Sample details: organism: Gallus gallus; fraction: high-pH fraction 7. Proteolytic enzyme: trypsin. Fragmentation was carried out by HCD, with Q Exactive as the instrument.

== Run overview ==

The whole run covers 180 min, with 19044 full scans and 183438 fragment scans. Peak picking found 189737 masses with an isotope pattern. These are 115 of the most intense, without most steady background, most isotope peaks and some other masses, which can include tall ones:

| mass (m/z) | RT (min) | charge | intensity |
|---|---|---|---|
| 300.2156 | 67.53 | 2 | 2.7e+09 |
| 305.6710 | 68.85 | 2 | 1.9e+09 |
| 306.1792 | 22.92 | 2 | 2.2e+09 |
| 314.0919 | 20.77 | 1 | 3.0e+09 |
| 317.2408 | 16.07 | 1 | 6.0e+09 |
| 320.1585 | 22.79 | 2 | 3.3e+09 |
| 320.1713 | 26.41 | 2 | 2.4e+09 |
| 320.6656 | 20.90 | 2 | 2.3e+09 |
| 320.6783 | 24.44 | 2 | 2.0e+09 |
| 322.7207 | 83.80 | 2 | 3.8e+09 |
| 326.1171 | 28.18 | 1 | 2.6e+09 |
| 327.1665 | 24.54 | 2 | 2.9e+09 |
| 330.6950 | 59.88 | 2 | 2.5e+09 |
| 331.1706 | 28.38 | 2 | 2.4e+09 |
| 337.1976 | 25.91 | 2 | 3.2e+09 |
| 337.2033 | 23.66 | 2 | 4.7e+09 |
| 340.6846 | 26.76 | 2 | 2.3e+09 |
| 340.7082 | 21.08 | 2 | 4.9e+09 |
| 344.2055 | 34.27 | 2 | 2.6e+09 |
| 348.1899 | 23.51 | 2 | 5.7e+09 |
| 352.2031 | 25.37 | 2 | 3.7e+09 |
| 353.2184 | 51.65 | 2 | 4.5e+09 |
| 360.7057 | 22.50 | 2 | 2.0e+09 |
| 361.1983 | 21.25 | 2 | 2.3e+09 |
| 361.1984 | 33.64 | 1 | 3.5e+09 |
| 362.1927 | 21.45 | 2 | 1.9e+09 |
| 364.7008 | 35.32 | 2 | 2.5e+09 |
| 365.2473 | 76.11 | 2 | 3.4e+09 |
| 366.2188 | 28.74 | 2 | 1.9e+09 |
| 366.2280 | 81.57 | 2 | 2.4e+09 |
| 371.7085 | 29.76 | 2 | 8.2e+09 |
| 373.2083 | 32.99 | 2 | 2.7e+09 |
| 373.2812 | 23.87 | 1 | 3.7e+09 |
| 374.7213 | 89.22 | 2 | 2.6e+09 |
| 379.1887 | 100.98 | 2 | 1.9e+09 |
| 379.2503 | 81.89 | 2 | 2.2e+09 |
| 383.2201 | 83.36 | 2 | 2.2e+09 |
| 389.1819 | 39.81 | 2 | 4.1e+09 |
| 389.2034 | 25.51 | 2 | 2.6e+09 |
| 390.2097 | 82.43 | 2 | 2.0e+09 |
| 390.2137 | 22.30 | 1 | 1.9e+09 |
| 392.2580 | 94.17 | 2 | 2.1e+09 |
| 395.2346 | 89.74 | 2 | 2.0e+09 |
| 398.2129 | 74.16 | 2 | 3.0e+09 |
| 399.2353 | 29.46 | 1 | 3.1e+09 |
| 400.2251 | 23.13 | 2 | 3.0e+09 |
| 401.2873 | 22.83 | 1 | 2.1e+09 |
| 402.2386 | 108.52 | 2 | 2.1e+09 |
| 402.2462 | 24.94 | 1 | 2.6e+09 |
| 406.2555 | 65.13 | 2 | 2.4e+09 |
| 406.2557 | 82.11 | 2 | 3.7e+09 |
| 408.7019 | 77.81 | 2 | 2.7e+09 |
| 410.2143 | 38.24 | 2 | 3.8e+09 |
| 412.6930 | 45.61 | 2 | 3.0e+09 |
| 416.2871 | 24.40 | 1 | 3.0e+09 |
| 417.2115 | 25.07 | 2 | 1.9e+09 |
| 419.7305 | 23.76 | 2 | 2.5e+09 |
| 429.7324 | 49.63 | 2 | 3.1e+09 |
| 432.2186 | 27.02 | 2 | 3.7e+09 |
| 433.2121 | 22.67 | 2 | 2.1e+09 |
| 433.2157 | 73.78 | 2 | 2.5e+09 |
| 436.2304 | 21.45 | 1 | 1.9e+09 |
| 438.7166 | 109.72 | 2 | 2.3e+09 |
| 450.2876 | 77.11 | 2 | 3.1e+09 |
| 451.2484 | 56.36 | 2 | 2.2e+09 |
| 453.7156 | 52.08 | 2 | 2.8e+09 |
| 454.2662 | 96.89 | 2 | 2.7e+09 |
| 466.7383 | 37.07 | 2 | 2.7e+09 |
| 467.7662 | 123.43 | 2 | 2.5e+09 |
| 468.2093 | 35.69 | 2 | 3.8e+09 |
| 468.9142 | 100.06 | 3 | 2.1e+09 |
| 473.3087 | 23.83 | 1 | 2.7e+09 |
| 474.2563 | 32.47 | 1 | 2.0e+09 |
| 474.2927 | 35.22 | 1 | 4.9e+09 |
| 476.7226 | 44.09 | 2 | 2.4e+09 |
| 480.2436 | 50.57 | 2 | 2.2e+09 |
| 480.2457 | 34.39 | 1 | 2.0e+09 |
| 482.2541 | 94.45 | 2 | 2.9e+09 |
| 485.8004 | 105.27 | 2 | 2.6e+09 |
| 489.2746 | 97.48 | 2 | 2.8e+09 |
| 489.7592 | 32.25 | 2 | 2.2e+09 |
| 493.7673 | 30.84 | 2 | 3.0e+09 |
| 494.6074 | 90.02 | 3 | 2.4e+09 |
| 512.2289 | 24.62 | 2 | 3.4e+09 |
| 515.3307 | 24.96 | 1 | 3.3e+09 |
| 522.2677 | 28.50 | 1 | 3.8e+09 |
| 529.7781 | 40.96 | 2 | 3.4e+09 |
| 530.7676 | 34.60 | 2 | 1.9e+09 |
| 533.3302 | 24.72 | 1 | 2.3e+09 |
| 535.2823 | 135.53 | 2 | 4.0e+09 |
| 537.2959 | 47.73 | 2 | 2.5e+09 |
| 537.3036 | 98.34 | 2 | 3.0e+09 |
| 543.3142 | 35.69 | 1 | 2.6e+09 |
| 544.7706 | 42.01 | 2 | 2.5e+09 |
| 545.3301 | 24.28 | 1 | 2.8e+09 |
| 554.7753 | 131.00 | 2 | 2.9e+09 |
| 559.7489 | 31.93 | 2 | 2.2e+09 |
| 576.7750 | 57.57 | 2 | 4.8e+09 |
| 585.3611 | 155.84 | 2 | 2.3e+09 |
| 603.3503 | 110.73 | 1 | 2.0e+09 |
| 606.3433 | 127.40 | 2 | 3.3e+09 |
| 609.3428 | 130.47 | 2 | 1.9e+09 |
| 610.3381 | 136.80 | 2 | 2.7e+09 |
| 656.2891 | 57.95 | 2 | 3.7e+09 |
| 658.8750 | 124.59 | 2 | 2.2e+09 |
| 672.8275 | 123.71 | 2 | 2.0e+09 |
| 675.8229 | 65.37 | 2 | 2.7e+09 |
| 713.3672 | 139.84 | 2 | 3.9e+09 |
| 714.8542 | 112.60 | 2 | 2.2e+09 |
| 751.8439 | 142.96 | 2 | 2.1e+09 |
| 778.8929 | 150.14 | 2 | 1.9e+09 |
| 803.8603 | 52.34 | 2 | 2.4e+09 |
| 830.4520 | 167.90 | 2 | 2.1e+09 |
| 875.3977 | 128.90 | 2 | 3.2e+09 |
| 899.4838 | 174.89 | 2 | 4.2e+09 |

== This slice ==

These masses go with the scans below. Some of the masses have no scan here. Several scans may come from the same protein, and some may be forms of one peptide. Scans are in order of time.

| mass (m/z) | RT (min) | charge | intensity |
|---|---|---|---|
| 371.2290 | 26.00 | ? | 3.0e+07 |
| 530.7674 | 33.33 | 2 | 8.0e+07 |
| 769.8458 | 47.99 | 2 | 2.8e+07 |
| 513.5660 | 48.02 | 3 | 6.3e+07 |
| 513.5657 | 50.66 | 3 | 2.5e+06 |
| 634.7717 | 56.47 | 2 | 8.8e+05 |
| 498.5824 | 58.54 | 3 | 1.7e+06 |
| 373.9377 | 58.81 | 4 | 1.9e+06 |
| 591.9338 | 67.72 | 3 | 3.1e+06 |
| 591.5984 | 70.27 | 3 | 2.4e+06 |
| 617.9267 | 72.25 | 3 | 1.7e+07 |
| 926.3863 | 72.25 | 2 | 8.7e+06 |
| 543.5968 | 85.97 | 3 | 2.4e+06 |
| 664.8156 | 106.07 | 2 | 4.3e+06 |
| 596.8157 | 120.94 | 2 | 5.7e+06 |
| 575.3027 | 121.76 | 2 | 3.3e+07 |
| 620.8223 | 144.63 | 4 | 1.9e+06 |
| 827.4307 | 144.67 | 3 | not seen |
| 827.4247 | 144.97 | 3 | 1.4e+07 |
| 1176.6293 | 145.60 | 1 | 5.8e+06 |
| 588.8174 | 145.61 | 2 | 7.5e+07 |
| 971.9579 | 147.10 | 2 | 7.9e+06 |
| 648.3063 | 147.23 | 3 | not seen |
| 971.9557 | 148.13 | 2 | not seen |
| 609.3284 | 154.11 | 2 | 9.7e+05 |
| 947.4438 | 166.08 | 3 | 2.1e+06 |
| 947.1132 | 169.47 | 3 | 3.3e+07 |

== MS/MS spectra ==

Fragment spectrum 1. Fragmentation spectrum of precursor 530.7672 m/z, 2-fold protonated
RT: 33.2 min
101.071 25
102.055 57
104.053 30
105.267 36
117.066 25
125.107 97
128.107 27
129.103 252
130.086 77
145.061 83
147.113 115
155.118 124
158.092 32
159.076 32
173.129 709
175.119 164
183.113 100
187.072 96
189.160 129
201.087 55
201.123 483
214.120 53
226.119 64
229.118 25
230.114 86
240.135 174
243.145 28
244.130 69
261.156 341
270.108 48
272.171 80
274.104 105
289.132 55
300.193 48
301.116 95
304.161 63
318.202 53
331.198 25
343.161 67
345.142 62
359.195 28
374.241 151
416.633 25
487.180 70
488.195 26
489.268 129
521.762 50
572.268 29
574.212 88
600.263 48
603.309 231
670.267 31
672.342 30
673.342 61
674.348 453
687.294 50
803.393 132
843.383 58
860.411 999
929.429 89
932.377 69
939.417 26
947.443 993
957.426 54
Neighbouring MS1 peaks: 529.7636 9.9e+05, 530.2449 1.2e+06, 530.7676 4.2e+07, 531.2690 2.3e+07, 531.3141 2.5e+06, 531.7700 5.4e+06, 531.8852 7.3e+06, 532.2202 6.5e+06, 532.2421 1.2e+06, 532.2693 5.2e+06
Hits:
- LSGEANDINK (confidence 0.99)
Marked peaks: 102.055 = imm E, 117.066 = SG-28 internal, 129.103 = y1-18, 130.086 = y1-17, 145.061 = SG internal, 147.113 = y1, 159.076 = GE-28 internal, 173.129 = a2, 183.113 = b2-18, 187.072 = GE internal, 201.087 = EA internal, 201.123 = b2, 229.118 = DI internal, 240.135 = b3-18, 243.145 = y2-18, 244.130 = y2-17, 261.156 = y2, 274.104 = SGE internal, 301.116 = AND internal, 343.161 = NDI internal, 345.142 = SGEA internal, 374.241 = y3, 489.268 = y4, 521.762 = parent-18^2, 572.268 = b6, 603.309 = y5, 670.267 = b7-17, 674.348 = y6, 687.294 = b7, 803.393 = y7, 843.383 = y8-17, 860.411 = y8, 929.429 = y9-18, 947.443 = y9

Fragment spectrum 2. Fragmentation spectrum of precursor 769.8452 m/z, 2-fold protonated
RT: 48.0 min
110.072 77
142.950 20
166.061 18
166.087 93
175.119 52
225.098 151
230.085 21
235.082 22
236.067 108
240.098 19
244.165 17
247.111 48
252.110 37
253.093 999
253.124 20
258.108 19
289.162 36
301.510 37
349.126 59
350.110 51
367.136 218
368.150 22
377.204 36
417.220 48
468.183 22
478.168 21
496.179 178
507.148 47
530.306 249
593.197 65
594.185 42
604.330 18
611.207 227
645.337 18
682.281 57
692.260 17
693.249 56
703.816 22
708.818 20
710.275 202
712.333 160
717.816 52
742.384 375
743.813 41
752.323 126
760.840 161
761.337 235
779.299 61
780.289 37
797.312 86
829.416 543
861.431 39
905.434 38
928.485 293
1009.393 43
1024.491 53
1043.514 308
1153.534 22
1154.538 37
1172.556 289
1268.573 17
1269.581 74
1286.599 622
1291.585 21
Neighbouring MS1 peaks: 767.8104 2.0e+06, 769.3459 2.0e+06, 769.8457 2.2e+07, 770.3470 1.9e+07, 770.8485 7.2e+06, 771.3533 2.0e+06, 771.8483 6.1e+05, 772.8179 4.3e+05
Hits:
- DHNEDVSPDLQNR (confidence 0.99)
Marked peaks: 110.072 = imm H, 175.119 = y1, 225.098 = a2, 235.082 = b2-18, 252.110 = HN internal, 253.093 = b2, 289.162 = y2, 349.126 = b3-18, 350.110 = b3-17, 367.136 = b3, 417.220 = y3, 468.183 = a4, 478.168 = b4-18, 496.179 = b4, 530.306 = y4, 593.197 = b5-18, 594.185 = b5-17, 611.207 = b5, 645.337 = y5, 682.281 = a6, 692.260 = b6-18, 693.249 = b6-17, 703.816 = y12-17^2, 710.275 = b6, 712.333 = y12^2, 742.384 = y6, 760.840 = parent-18^2, 761.337 = parent-17^2, 779.299 = b7-18, 797.312 = b7, 829.416 = y7, 928.485 = y8, 1009.393 = b9, 1043.514 = y9, 1154.538 = y10-18, 1172.556 = y10, 1269.581 = y11-17, 1286.599 = y11

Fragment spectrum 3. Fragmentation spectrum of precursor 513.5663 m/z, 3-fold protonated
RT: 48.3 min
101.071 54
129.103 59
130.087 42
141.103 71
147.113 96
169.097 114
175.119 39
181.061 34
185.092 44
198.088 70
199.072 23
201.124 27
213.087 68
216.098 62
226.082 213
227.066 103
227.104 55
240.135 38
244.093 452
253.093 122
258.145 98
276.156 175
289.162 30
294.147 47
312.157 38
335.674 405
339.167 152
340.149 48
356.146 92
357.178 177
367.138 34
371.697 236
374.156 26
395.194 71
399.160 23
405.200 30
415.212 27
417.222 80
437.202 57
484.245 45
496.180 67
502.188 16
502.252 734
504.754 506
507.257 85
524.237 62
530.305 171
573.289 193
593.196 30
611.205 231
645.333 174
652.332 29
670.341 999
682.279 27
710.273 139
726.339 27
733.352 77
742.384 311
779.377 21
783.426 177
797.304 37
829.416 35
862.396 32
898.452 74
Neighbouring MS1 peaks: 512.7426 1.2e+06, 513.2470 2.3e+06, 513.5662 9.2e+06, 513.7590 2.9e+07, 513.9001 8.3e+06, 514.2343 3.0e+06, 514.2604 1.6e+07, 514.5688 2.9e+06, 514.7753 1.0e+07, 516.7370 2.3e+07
Same neutral mass as scan 2, at another charge and at about the same time. The peaks in common include scan 2's b7, y1, y2, y3, y4, y5, y6 and y7.
Hits:
- DHNEDVSPDLQNR (confidence 0.99)
Marked peaks: 101.071 = imm Q, 175.119 = y1, 253.093 = b2, 289.162 = y2, 357.178 = DLQ internal, 367.138 = b3, 371.697 = y6^2, 399.160 = b7^2, 415.212 = y7^2, 417.222 = y3, 496.180 = b4, 530.305 = y4, 593.196 = b5-18, 611.205 = b5, 645.333 = y5, 682.279 = a6, 710.273 = b6, 742.384 = y6, 797.304 = b7, 829.416 = y7

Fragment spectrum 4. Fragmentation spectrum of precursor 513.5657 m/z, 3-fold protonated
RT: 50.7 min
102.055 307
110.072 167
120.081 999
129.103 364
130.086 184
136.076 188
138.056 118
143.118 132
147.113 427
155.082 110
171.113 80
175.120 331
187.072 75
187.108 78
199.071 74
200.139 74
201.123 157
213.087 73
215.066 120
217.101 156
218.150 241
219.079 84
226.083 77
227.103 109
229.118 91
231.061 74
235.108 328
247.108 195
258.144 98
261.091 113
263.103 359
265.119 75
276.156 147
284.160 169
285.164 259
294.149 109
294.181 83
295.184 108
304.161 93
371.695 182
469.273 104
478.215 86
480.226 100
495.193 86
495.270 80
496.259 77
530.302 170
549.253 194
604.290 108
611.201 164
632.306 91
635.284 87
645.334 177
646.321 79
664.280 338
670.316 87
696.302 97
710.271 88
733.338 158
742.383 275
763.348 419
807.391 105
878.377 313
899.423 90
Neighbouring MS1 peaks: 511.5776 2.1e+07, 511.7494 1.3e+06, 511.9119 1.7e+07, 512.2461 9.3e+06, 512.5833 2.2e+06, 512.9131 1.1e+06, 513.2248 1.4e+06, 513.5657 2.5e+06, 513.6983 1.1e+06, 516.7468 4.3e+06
The same neutral mass as scan 2, in a different charge state, but 3 min later. Recurring here: scan 2's b5, b6, y1, y4, y5 and y6.
Hits:
- DHNEDVSPDLQNR (confidence 0.99)
Marked peaks: 102.055 = imm E, 110.072 = imm H, 175.120 = y1, 371.695 = y6^2, 530.302 = y4, 611.201 = b5, 635.284 = y11-17^2, 645.334 = y5, 710.271 = b6, 742.383 = y6

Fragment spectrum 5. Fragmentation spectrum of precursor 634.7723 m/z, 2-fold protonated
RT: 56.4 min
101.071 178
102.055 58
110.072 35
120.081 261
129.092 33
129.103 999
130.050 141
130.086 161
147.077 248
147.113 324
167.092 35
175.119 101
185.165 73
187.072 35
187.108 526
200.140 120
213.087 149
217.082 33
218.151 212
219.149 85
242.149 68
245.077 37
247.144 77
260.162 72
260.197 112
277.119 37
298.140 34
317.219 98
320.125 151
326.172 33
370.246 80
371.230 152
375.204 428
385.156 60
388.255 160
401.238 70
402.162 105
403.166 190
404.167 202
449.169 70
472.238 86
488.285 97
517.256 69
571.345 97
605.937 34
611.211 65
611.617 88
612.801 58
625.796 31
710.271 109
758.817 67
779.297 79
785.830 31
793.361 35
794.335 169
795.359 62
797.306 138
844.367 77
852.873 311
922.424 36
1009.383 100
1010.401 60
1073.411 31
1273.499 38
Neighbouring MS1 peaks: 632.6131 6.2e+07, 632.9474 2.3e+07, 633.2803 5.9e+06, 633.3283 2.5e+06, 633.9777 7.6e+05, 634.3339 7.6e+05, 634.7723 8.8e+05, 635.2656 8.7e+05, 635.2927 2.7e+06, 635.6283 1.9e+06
Against scan 4, the neutral mass is about 270.15 Da lighter. The peaks in common include that scan's b5 and b6. Shifted by that mass: that scan's y4 to 260.162 (y2 here), y6 to 472.238 (y4 here).
Hits:
- DHNEDVSPDLQ (confidence 0.80)
Marked peaks: 101.071 = imm Q, 102.055 = imm E, 110.072 = imm H, 130.050 = y1-17, 147.077 = y1, 242.149 = y2-18, 260.162 = y2, 472.238 = y4, 611.211 = b5, 710.271 = b6, 779.297 = b7-18, 797.306 = b7, 1009.383 = b9

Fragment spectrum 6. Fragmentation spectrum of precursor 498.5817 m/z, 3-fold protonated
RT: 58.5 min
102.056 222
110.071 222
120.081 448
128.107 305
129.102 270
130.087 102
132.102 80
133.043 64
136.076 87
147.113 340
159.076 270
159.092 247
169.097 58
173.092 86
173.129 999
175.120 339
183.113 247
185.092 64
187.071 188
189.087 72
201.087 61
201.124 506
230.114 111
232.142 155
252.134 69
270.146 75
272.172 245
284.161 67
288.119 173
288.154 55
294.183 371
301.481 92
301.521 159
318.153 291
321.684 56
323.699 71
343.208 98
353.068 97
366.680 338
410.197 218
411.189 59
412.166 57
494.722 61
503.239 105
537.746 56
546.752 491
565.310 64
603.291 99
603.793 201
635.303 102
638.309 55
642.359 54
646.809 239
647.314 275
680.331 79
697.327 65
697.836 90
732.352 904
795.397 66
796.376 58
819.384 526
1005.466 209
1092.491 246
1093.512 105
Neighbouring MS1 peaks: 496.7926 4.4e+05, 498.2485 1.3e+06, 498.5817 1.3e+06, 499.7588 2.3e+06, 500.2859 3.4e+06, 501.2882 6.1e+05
Hits:
- VTSLSWSPHHEGR with an M+1 precursor (confidence 0.99)
Marked peaks: 102.056 = imm E, 110.071 = imm H, 159.076 = EG-28 internal, 159.092 = imm W, 173.129 = a2, 175.120 = y1, 183.113 = b2-18, 185.092 = SP internal, 187.071 = EG internal, 189.087 = TS internal, 201.124 = b2, 232.142 = y2, 270.146 = b3-18, 288.154 = b3, 318.153 = y5^2, 366.680 = y6^2, 410.197 = y7^2, 494.722 = y8-17^2, 503.239 = y8^2, 537.746 = y9-18^2, 546.752 = y9^2, 603.291 = y10^2, 603.793 = y10^2 isotope, 635.303 = y5, 638.309 = y11-17^2, 646.809 = y11^2, 647.314 = y11^2 isotope, 697.327 = y12^2, 732.352 = y6, 819.384 = y7, 1005.466 = y8, 1092.491 = y9

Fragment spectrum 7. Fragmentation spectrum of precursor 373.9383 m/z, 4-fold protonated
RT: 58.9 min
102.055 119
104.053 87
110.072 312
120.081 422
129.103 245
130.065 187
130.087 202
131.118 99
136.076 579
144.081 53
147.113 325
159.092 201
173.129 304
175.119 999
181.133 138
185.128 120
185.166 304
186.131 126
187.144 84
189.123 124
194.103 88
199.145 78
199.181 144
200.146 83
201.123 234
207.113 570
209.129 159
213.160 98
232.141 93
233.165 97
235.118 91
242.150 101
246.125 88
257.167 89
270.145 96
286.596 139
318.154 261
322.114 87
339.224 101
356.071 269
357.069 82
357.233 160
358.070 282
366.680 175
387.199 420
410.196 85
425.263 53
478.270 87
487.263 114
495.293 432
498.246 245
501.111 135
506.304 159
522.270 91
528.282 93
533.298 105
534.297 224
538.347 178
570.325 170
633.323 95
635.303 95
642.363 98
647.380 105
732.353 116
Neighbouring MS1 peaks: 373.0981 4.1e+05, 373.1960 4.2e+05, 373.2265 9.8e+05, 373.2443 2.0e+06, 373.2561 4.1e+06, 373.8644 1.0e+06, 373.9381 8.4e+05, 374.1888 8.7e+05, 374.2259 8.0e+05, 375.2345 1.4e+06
Hits:
- VTSLSWSPHHEGR (confidence 0.99)
Marked peaks: 102.055 = imm E, 110.072 = imm H, 159.092 = imm W, 173.129 = a2, 175.119 = y1, 201.123 = b2, 232.141 = y2, 270.145 = b3-18, 318.154 = y5^2, 366.680 = y6^2, 410.196 = y7^2, 498.246 = y4, 635.303 = y5, 732.353 = y6

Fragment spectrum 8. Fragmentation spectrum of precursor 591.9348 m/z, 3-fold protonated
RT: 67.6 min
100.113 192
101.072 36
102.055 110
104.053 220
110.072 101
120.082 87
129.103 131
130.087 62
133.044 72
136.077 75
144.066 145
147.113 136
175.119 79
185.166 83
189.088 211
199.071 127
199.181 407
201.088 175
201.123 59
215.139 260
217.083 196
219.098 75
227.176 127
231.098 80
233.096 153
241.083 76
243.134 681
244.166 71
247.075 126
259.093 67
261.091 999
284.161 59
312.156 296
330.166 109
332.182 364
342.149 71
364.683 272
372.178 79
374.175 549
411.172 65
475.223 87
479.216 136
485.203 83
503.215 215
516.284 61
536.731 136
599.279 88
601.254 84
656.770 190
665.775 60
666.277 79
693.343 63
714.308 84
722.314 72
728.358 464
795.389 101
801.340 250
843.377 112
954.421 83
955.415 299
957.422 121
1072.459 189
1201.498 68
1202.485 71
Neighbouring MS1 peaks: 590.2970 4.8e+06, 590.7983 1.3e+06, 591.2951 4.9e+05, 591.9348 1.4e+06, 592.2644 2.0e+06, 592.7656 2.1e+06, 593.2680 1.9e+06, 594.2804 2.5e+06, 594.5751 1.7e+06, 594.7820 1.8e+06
Hits:
- DTLLEEN(deam)GVSDHEGEK with an M+1 precursor (confidence 0.90)
Marked peaks: 102.055 = imm E, 110.072 = imm H, 129.103 = y1-18, 130.087 = y1-17, 147.113 = y1, 189.088 = a2, 199.071 = b2-18, 217.083 = b2, 312.156 = b3-18, 330.166 = b3, 372.178 = LEE internal, 479.216 = y9^2, 536.731 = y10^2, 599.279 = y5, 601.254 = y11^2, 656.770 = y12-18^2, 665.775 = y12^2, 666.277 = y12^2 isotope, 714.308 = y6, 722.314 = y13^2, 801.340 = y7, 955.415 = b9-17, 957.422 = y9, 1072.459 = y10, 1201.498 = y11

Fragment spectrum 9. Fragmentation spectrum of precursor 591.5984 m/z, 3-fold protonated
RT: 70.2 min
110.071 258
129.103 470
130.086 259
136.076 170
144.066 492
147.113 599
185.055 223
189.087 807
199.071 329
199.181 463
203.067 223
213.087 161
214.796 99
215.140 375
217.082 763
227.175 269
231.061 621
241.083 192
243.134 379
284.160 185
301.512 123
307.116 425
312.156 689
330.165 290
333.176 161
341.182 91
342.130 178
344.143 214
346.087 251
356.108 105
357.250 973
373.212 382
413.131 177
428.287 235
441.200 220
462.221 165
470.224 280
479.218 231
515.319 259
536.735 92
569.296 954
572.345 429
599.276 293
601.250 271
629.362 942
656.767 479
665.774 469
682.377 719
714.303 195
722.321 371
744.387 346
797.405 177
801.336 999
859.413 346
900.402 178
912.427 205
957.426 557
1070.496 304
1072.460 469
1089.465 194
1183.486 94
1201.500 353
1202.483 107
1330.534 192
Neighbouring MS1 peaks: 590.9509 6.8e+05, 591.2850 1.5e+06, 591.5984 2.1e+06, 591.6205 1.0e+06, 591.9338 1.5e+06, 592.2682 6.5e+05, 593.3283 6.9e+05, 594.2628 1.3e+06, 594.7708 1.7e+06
Hits:
- DTLLEEN(deam)GVSDHEGEK (confidence 0.99)
Marked peaks: 110.071 = imm H, 129.103 = y1-18, 130.086 = y1-17, 147.113 = y1, 185.055 = SD-18 internal, 189.087 = a2, 199.071 = b2-18, 199.181 = LL-28 internal, 203.067 = SD internal, 215.140 = TL internal, 217.082 = b2, 227.175 = LL internal, 243.134 = LE internal, 312.156 = b3-18, 330.165 = b3, 333.176 = y3, 462.221 = y4, 479.218 = y9^2, 536.735 = y10^2, 599.276 = y5, 601.250 = y11^2, 656.767 = y12-18^2, 665.774 = y12^2, 714.303 = y6, 722.321 = y13^2, 801.336 = y7, 900.402 = y8, 957.426 = y9, 1072.460 = y10, 1183.486 = y11-18, 1201.500 = y11, 1330.534 = y12

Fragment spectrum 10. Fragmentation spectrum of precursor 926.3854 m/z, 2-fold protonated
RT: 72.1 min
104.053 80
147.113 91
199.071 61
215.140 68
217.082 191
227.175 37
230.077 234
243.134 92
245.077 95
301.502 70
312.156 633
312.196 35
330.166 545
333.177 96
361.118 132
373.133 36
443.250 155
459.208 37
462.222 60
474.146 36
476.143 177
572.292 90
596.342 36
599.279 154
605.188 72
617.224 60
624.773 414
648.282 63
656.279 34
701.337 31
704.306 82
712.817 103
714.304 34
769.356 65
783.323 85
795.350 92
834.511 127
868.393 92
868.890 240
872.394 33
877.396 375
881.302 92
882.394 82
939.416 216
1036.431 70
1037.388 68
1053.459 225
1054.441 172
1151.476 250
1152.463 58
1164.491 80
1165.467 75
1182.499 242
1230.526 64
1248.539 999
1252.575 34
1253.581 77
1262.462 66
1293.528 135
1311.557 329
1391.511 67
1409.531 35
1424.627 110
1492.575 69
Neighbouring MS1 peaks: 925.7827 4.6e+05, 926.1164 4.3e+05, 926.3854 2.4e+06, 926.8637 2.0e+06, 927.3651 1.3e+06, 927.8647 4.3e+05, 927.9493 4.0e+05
Against scan 9, this peptide measures about 78.98 Da heavier. The peaks in common include scan 9's b2, b3, y1, y3, y4, y5 and y6. Moved by the same mass: scan 9's y12 to 1409.531.
Hits:
- DTLLEENGVS(ph)DHEGEK (confidence 0.99)
Marked peaks: 147.113 = y1, 199.071 = b2-18, 215.140 = TL internal, 217.082 = b2, 227.175 = LL internal, 243.134 = LE internal, 312.156 = b3-18, 330.166 = b3, 333.177 = y3, 373.133 = EEN internal, 443.250 = b4, 462.222 = y4, 572.292 = b5, 599.279 = y5, 656.279 = y12-98^2, 701.337 = b6, 712.817 = y13-98^2, 714.304 = y6, 769.356 = y14-98^2, 783.323 = y7-98, 872.394 = b8, 877.396 = parent-98^2, 881.302 = y7, 882.394 = y8-98, 939.416 = y9-98, 1037.388 = y9, 1053.459 = y10-98, 1182.499 = y11-98, 1262.462 = y11-18, 1311.557 = y12-98, 1391.511 = y12-18, 1409.531 = y12, 1424.627 = y13-98

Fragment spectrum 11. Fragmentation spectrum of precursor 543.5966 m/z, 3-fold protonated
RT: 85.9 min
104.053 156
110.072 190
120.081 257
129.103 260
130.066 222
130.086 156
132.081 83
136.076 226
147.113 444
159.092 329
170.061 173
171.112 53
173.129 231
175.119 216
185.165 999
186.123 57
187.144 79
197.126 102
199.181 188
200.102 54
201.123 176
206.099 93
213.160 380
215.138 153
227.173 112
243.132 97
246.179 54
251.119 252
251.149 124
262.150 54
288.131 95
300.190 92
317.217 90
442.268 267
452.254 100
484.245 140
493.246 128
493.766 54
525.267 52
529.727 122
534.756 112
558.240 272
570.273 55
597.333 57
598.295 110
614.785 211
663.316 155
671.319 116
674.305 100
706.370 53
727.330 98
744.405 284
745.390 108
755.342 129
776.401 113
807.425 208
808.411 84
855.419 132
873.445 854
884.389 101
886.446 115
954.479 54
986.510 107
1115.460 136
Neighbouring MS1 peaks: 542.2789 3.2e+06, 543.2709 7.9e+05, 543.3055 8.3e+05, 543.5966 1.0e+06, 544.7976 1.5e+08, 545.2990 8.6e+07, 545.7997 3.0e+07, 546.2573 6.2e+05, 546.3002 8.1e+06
Hits:
- WTLLGSSEGQNH(cam)SR (confidence 0.70)
Marked peaks: 110.072 = imm H, 159.092 = imm W, 175.119 = y1, 262.150 = y2, 288.131 = b2, 529.727 = y9^2, 558.240 = y10^2, 570.273 = y4, 614.785 = y11^2, 671.319 = y12^2, 745.390 = b7, 755.342 = y6, 884.389 = y7, 1115.460 = y10

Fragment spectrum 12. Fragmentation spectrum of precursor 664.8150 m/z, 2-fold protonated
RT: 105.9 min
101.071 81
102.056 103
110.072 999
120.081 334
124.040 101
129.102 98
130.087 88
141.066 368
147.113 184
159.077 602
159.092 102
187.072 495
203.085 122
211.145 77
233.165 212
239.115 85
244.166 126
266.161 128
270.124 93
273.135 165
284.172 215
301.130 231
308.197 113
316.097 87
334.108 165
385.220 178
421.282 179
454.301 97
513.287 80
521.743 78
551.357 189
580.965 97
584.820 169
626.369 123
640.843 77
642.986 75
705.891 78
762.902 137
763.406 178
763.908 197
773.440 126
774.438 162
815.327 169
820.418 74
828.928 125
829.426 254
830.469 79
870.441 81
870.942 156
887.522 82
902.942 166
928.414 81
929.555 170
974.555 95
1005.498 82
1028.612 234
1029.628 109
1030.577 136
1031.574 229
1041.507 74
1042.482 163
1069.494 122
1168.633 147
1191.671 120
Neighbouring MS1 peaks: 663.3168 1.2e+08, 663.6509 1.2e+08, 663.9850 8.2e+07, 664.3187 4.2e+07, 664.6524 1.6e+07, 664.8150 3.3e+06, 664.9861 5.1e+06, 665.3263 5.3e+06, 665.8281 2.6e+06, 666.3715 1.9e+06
Hits:
- WTLLGSSEGQNH (confidence 0.55)
Marked peaks: 101.071 = imm Q, 102.056 = imm E, 110.072 = imm H, 159.092 = imm W, 270.124 = y2, 815.327 = y8, 928.414 = y9, 1041.507 = y10, 1042.482 = b10-17

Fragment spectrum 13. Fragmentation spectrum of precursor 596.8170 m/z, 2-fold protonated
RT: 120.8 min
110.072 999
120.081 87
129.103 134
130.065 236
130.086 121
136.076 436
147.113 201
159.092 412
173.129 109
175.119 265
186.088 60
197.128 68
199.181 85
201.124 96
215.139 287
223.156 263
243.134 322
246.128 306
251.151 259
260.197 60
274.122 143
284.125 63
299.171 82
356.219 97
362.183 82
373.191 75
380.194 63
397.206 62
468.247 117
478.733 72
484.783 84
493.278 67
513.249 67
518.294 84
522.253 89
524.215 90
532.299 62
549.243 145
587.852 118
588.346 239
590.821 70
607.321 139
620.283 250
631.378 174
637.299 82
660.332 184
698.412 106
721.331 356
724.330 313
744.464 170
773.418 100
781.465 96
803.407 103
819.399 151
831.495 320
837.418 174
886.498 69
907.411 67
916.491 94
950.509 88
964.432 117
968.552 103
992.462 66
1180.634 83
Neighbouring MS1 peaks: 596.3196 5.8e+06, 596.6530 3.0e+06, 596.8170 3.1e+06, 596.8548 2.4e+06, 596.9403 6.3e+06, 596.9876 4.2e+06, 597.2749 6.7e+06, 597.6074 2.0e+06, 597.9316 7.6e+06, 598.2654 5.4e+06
Hits:
- ELLLSISM(ox)DR (confidence 0.99)
Marked peaks: 175.119 = y1, 215.139 = a2, 243.134 = b2, 356.219 = b3, 524.215 = y4, 532.299 = y9^2, 637.299 = y5, 660.332 = y6-64, 724.330 = y6, 773.418 = y7-64, 819.399 = y7-18, 837.418 = y7, 886.498 = y8-64, 950.509 = y8
Probably co-isolated: HLEINPDHSIIETLR, charge 3, m/z 596.32; its peaks: 251.151 = b2, 380.194 = b3, 493.278 = b4, 518.294 = y4, 607.321 = b5, 631.378 = y5, 744.464 = y6, 831.495 = y7, 968.552 = y8, 1180.634 = y10

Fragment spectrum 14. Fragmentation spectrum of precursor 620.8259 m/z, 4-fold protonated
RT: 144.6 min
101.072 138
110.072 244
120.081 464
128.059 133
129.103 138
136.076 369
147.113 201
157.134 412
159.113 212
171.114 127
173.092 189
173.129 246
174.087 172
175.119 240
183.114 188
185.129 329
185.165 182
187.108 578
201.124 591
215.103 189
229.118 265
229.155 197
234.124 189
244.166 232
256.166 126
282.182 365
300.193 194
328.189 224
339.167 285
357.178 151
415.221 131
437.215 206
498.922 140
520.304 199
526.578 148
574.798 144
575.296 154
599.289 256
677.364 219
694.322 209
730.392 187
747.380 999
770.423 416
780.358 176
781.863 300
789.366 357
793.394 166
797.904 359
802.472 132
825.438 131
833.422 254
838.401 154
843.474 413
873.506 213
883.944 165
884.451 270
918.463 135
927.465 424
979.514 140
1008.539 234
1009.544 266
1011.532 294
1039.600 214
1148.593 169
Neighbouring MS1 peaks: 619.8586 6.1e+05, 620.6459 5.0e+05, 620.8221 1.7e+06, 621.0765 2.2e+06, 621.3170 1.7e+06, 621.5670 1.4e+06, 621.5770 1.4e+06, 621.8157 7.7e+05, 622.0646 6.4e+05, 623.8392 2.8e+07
Hits:
- ISVLDVSTATPTFHGELIGHTER (confidence 0.99)
Marked peaks: 110.072 = imm H, 120.081 = imm F, 173.129 = a2, 175.119 = y1, 183.114 = b2-18, 201.124 = b2, 282.182 = b3-18, 300.193 = b3, 328.189 = VLD internal, 415.221 = SVLD internal, 437.215 = HGEL internal, 574.798 = y10^2, 575.296 = y10^2 isotope, 599.289 = y5, 747.380 = y13^2, 797.904 = y14^2, 833.422 = y15^2, 883.944 = y16^2, 884.451 = y16^2 isotope, 918.463 = y17-18^2, 927.465 = y17^2, 1011.532 = y9, 1148.593 = y10

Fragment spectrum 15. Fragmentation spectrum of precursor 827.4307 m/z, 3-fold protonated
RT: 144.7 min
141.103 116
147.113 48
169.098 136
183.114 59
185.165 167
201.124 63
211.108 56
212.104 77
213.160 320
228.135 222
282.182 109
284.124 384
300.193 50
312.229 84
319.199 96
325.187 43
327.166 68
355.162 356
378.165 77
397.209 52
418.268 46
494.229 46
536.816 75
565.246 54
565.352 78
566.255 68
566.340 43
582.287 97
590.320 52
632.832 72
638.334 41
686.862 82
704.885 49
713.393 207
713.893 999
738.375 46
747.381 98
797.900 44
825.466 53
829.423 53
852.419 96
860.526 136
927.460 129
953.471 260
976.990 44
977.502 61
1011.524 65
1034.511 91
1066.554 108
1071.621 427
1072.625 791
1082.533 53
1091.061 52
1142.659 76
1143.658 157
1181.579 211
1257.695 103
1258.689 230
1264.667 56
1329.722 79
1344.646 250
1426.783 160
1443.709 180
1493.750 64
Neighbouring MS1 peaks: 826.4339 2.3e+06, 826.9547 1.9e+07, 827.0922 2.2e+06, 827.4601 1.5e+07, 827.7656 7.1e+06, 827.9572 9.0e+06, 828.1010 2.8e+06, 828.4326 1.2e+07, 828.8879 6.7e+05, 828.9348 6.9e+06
The same neutral mass as scan 14, at another charge and at about the same time. Shared peaks include scan 14's b2, b3, y9, y13^2, y14^2 and y17^2.
Hits:
- ISVLDVSTATPTFHGELIGHTER (confidence 0.90)
Marked peaks: 183.114 = b2-18, 201.124 = b2, 282.182 = b3-18, 300.193 = b3, 738.375 = y13-18^2, 747.381 = y13^2, 797.900 = y14^2, 825.466 = y7, 927.460 = y17^2, 976.990 = y18^2, 1011.524 = y9, 1034.511 = y19^2, 1082.533 = y20-17^2, 1091.061 = y20^2, 1493.750 = y13
Probably co-isolated: LNPADAPNPVVFVATK, charge 2, m/z 826.96; its peaks: 147.113 = y1, 228.135 = b2, 319.199 = y3, 325.187 = b3, 418.268 = y4, 582.287 = b6, 860.526 = y8, 1071.621 = y10, 1142.659 = y11, 1257.695 = y12

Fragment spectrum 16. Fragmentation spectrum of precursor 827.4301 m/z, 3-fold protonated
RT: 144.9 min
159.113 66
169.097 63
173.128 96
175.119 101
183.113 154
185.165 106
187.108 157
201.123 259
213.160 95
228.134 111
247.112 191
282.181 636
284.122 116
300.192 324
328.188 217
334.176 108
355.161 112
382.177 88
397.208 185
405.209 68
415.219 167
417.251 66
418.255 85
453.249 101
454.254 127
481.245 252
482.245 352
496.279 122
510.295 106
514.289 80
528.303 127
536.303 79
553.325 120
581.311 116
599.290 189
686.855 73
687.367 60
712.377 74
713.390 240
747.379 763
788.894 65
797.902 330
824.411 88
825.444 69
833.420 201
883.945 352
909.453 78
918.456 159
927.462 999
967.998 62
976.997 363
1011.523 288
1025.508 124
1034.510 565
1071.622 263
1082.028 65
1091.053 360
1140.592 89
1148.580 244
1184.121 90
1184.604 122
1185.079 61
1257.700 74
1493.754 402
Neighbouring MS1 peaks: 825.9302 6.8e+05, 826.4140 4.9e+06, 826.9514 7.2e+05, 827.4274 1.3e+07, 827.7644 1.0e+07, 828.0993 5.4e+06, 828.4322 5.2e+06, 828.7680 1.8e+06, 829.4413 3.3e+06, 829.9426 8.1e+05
The same precursor as scan 15 and at about the same time. Shared peaks include scan 15's y9, y13, y13^2, y14^2, y17^2, y18^2, y19^2 and y20^2.
Hits:
- ISVLDVSTATPTFHGELIGHTER (confidence 0.99)
Marked peaks: 159.113 = SV-28 internal, 169.097 = SV-18 internal, 173.128 = a2, 175.119 = y1, 183.113 = b2-18, 185.165 = VL-28 internal, 187.108 = SV internal, 201.123 = b2, 213.160 = VL internal, 282.181 = b3-18, 300.192 = b3, 328.188 = VLD internal, 405.209 = y3, 415.219 = SVLD internal, 510.295 = b5-18, 528.303 = b5, 599.290 = y5, 712.377 = y6, 747.379 = y13^2, 788.894 = y14-18^2, 797.902 = y14^2, 824.411 = y15-18^2, 833.420 = y15^2, 883.945 = y16^2, 918.456 = y17-18^2, 927.462 = y17^2, 967.998 = y18-18^2, 976.997 = y18^2, 1011.523 = y9, 1025.508 = y19-18^2, 1034.510 = y19^2, 1091.053 = y20^2, 1140.592 = y21^2, 1148.580 = y10, 1493.754 = y13

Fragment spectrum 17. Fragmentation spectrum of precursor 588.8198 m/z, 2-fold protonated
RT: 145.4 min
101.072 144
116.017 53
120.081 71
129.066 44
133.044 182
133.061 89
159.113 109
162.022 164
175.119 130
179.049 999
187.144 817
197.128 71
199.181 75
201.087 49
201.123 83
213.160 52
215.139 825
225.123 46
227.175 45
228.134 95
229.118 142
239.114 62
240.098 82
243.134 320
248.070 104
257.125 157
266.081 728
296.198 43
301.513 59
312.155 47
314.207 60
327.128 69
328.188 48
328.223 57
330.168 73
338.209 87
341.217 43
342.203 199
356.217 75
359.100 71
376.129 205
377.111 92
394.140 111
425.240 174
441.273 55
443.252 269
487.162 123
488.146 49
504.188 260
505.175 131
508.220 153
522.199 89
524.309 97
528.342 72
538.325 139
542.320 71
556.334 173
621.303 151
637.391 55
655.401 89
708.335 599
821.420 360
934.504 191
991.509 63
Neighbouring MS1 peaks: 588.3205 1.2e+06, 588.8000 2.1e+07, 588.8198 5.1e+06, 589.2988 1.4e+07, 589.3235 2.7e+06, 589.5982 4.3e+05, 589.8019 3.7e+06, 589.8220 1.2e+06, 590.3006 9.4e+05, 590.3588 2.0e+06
Compared with scan 13, this peptide measures about 15.99 Da lighter. Recurring here: scan 13's b2, b3 and y1. Moved by the same mass: scan 13's y4 to 508.220, y5 to 621.303, y6 to 708.335, y7 to 821.420, y8 to 934.504.
Hits:
- ELLLSISMDR (confidence 0.99)
Marked peaks: 175.119 = y1, 215.139 = a2, 225.123 = b2-18, 243.134 = b2, 296.198 = LLS-18 internal, 314.207 = LLS internal, 328.223 = a3, 338.209 = b3-18, 356.217 = b3, 508.220 = y4, 528.342 = a5, 538.325 = b5-18, 556.334 = b5, 621.303 = y5, 708.335 = y6, 821.420 = y7, 934.504 = y8

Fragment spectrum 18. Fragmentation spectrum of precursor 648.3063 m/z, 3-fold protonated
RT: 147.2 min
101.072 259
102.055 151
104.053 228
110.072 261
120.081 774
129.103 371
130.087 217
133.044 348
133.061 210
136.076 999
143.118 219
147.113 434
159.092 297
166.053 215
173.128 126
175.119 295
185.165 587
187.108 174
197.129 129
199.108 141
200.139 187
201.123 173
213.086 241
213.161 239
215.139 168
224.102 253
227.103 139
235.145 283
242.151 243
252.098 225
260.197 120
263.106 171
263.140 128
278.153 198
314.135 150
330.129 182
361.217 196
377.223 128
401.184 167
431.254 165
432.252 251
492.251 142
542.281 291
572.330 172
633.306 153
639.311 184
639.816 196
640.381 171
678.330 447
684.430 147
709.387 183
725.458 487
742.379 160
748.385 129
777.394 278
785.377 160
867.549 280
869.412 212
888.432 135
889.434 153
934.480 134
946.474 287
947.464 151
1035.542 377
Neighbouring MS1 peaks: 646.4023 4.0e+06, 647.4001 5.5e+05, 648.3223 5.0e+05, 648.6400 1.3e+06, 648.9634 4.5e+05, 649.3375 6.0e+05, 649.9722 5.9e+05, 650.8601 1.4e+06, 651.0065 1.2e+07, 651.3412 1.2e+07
Hits:
- LVSAC(cam)YDGTAQVWDVMK (confidence 0.90)
Marked peaks: 101.072 = imm Q, 104.053 = imm M, 129.103 = y1-18, 130.087 = y1-17, 133.044 = imm C(cam), 136.076 = imm Y, 147.113 = y1, 159.092 = imm W, 185.165 = a2, 213.161 = b2, 278.153 = y2, 377.223 = y3, 401.184 = VWD internal, 492.251 = y4, 678.330 = y5, 777.394 = y6, 888.432 = y7-17, 889.434 = y7-17 isotope

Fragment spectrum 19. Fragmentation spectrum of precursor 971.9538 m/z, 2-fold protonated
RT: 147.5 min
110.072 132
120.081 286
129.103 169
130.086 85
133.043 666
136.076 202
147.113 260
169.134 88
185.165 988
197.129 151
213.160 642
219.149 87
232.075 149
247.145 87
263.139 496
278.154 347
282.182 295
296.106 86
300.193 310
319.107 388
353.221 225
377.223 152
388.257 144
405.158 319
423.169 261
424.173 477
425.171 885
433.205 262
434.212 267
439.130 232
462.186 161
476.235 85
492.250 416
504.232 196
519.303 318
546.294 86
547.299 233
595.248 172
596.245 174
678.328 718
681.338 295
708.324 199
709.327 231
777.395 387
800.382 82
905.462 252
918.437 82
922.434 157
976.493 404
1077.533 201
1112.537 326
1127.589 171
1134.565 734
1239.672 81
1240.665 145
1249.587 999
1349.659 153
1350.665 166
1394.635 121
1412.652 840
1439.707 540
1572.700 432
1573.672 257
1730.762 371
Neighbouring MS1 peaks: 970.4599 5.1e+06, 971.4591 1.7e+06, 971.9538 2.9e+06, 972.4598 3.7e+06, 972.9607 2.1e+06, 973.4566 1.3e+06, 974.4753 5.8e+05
The same neutral mass as scan 18, in a different charge state and at about the same time. The peaks in common include that scan's b2, y1, y2, y3, y4, y5 and y6.
Hits:
- LVSAC(cam)YDGTAQVWDVMK (confidence 0.99)
Marked peaks: 129.103 = y1-18, 130.086 = y1-17, 133.043 = imm C(cam), 136.076 = imm Y, 147.113 = y1, 185.165 = a2, 213.160 = b2, 232.075 = AC(cam) internal, 278.154 = y2, 282.182 = b3-18, 300.193 = b3, 319.107 = SAC(cam) internal, 353.221 = b4-18, 377.223 = y3, 439.130 = C(cam)YD internal, 492.250 = y4, 678.328 = y5, 777.395 = y6, 905.462 = y7, 976.493 = y8, 1077.533 = y9, 1134.565 = y10, 1249.587 = y11, 1394.635 = y12-18, 1412.652 = y12, 1572.700 = y13, 1730.762 = y15

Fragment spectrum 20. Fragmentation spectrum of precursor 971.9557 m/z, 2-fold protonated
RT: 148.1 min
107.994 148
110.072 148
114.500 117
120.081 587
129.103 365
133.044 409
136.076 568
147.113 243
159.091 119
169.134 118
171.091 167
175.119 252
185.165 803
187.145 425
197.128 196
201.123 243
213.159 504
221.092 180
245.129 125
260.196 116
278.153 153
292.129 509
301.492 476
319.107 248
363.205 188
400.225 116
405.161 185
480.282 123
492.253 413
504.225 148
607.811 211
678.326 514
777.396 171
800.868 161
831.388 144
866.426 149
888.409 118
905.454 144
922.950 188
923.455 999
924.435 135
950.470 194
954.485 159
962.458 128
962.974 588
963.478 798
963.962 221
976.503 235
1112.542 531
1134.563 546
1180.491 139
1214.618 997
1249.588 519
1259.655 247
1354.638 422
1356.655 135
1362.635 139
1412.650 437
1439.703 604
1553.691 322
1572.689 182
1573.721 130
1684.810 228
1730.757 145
The same neutral mass as scan 18, at another charge. Shared peaks include scan 18's b2, y1, y2, y4, y5 and y6.
Hits:
- LVSAC(cam)YDGTAQVWDVMK (confidence 0.99)
Marked peaks: 129.103 = y1-18, 133.044 = imm C(cam), 136.076 = imm Y, 147.113 = y1, 159.091 = imm W, 185.165 = a2, 213.159 = b2, 278.153 = y2, 319.107 = SAC(cam) internal, 492.253 = y4, 678.326 = y5, 777.396 = y6, 905.454 = y7, 976.503 = y8, 1134.563 = y10, 1249.588 = y11, 1412.650 = y12, 1572.689 = y13, 1730.757 = y15

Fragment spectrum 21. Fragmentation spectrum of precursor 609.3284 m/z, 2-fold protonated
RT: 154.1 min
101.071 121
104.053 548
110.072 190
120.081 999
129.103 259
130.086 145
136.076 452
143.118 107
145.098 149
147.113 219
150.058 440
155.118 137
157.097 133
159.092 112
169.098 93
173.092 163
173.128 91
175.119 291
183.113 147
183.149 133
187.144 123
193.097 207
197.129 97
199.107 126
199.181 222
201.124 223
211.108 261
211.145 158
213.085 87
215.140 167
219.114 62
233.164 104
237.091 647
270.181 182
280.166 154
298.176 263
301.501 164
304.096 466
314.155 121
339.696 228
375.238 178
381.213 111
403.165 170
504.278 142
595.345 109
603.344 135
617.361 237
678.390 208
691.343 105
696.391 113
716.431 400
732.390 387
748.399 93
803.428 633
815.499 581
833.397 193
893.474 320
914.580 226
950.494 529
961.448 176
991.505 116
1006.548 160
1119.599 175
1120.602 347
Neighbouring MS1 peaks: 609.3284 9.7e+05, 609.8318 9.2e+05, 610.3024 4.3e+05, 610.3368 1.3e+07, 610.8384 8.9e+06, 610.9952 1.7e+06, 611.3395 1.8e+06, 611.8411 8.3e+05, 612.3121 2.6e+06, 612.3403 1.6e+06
Hits:
- DGMVVIIDISR (confidence 0.90)
Marked peaks: 104.053 = imm M, 175.119 = y1, 304.096 = b3, 375.238 = y3, 403.165 = b4, 603.344 = y5, 716.431 = y6, 815.499 = y7

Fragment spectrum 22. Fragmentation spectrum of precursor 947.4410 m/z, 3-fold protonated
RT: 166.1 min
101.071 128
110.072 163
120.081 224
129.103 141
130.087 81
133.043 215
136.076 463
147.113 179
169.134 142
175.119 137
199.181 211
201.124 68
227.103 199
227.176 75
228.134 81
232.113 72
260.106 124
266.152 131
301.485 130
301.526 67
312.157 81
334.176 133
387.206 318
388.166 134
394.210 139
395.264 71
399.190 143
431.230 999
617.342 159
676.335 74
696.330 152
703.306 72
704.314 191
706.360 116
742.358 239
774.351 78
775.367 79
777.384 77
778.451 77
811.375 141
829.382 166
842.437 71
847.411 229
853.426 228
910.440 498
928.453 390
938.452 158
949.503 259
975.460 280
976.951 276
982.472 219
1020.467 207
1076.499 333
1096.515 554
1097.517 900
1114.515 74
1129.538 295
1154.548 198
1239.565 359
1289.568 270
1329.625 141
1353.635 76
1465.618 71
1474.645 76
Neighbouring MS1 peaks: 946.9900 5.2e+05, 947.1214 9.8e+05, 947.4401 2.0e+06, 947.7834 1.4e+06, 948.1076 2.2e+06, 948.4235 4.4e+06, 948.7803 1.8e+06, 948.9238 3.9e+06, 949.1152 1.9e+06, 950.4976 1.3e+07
Hits:
- LLC(cam)VQ(deam)WSPVDSDSIYTGADDFSVHK (confidence 0.75)
- LLC(cam)VQWSPVDSDSIYTGADDFSVHK with an M+1 precursor (confidence 0.15)
A deamidated peptide is hard to tell from a heavier isotope of the unmodified one.
Marked peaks, taking the likeliest candidate: 110.072 = imm H, 120.081 = imm F, 129.103 = y1-18, 130.087 = y1-17, 133.043 = imm C(cam), 136.076 = imm Y, 147.113 = y1, 199.181 = a2, 227.176 = b2, 312.157 = PVD internal, 334.176 = FSV internal, 387.206 = b3, 399.190 = SPVD internal, 617.342 = y5, 829.382 = y7-18, 975.460 = y9, 976.951 = y18^2, 1020.467 = y19^2, 1076.499 = y10, 1239.565 = y11

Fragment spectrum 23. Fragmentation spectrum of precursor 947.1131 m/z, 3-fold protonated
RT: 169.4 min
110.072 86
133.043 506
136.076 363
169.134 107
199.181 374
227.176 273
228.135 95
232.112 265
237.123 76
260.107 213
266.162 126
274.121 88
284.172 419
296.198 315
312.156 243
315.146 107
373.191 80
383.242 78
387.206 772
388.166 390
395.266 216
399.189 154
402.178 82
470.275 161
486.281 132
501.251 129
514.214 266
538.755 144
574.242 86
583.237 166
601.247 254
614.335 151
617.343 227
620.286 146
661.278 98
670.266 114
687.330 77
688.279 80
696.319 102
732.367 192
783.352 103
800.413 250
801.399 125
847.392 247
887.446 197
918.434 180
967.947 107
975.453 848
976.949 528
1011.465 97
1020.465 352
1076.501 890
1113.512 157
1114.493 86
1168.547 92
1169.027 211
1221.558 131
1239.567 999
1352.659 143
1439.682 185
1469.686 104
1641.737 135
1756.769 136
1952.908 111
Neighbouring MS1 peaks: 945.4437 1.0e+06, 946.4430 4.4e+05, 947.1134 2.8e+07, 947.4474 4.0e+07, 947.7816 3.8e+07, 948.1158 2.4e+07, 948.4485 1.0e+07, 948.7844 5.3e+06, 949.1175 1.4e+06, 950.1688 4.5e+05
Hits:
- LLC(cam)VQWSPVDSDSIYTGADDFSVHK (confidence 0.99)
Marked peaks: 110.072 = imm H, 133.043 = imm C(cam), 136.076 = imm Y, 199.181 = a2, 227.176 = b2, 228.135 = VQ internal, 232.112 = C(cam)V-28 internal, 260.107 = C(cam)V internal, 266.162 = y2-18, 274.121 = LC(cam) internal, 284.172 = y2, 312.156 = PVD internal, 315.146 = QW internal, 373.191 = LC(cam)V internal, 383.242 = y3, 387.206 = b3, 388.166 = C(cam)VQ internal, 399.189 = SPVD internal, 402.178 = QWS internal, 470.275 = y4, 501.251 = LC(cam)VQ internal, 514.214 = PVDSD internal, 538.755 = y10^2, 574.242 = C(cam)VQW internal, 601.247 = PVDSDS internal, 614.335 = b5, 617.343 = y5, 620.286 = y11^2, 732.367 = y6, 800.413 = b6, 847.392 = y7, 887.446 = b7, 918.434 = y8, 967.947 = y18-18^2, 975.453 = y9, 976.949 = y18^2, 1011.465 = y19-18^2, 1020.465 = y19^2, 1076.501 = y10, 1113.512 = y20^2, 1169.027 = y21-17^2, 1221.558 = y11-18, 1239.567 = y11, 1352.659 = y12, 1439.682 = y13, 1469.686 = b13-18, 1641.737 = y15, 1756.769 = y16

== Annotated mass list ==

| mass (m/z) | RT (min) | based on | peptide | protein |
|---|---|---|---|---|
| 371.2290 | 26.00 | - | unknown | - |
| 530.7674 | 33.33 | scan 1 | LSGEANDINK | GEMIN5 |
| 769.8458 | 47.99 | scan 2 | DHNEDVSPDLQNR | GEMIN5 |
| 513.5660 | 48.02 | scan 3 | DHNEDVSPDLQNR | GEMIN5 |
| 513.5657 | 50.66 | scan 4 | DHNEDVSPDLQNR | GEMIN5 |
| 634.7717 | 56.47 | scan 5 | DHNEDVSPDLQ (uncertain) | GEMIN5, if the peptide is right |
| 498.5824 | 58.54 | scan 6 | VTSLSWSPHHEGR with an M+1 precursor | GEMIN5 |
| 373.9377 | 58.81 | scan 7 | VTSLSWSPHHEGR | GEMIN5 |
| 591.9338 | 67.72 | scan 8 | DTLLEEN(deam)GVSDHEGEK with an M+1 precursor | GEMIN5 |
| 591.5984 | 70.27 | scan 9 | DTLLEEN(deam)GVSDHEGEK | GEMIN5 |
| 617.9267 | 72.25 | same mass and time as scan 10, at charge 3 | DTLLEENGVS(ph)DHEGEK | GEMIN5 |
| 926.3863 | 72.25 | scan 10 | DTLLEENGVS(ph)DHEGEK | GEMIN5 |
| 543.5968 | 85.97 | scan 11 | WTLLGSSEGQNH(cam)SR (uncertain) | GEMIN5, if the peptide is right |
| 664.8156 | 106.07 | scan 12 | WTLLGSSEGQNH (uncertain) | GEMIN5, if the peptide is right |
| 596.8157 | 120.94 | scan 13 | ELLLSISM(ox)DR | GEMIN5 |
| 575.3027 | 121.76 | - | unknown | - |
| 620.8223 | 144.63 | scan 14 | ISVLDVSTATPTFHGELIGHTER | GEMIN5 |
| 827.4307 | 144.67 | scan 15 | ISVLDVSTATPTFHGELIGHTER | GEMIN5 |
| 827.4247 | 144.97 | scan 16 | ISVLDVSTATPTFHGELIGHTER | GEMIN5 |
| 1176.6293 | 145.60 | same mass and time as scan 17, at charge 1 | ELLLSISMDR | GEMIN5 |
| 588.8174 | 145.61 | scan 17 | ELLLSISMDR | GEMIN5 |
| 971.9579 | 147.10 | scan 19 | LVSAC(cam)YDGTAQVWDVMK | GEMIN5 |
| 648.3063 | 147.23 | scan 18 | LVSAC(cam)YDGTAQVWDVMK | GEMIN5 |
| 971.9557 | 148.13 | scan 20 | LVSAC(cam)YDGTAQVWDVMK | GEMIN5 |
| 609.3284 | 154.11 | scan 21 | DGMVVIIDISR | GEMIN5 |
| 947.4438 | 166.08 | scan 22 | LLC(cam)VQ(deam)WSPVDSDSIYTGADDFSVHK (uncertain) | GEMIN5 |
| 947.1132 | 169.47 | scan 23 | LLC(cam)VQWSPVDSDSIYTGADDFSVHK | GEMIN5 |

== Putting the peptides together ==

- Scans 1, 2, 3, 4, 6, 7, 8, 9, 10, 13, 14, 15, 16, 17, 18, 19, 20, 21, 22 and 23: 9 peptides of Gem nuclear organelle associated protein 5 (GEMIN5, A0A8V0YZD1). These scans cover residues 37-59, 166-176, 341-350, 510-519, 637-666, 680-704, 764-779 and 875-887 of its 1528 residues. Scans 5, 11 and 12 may belong here too.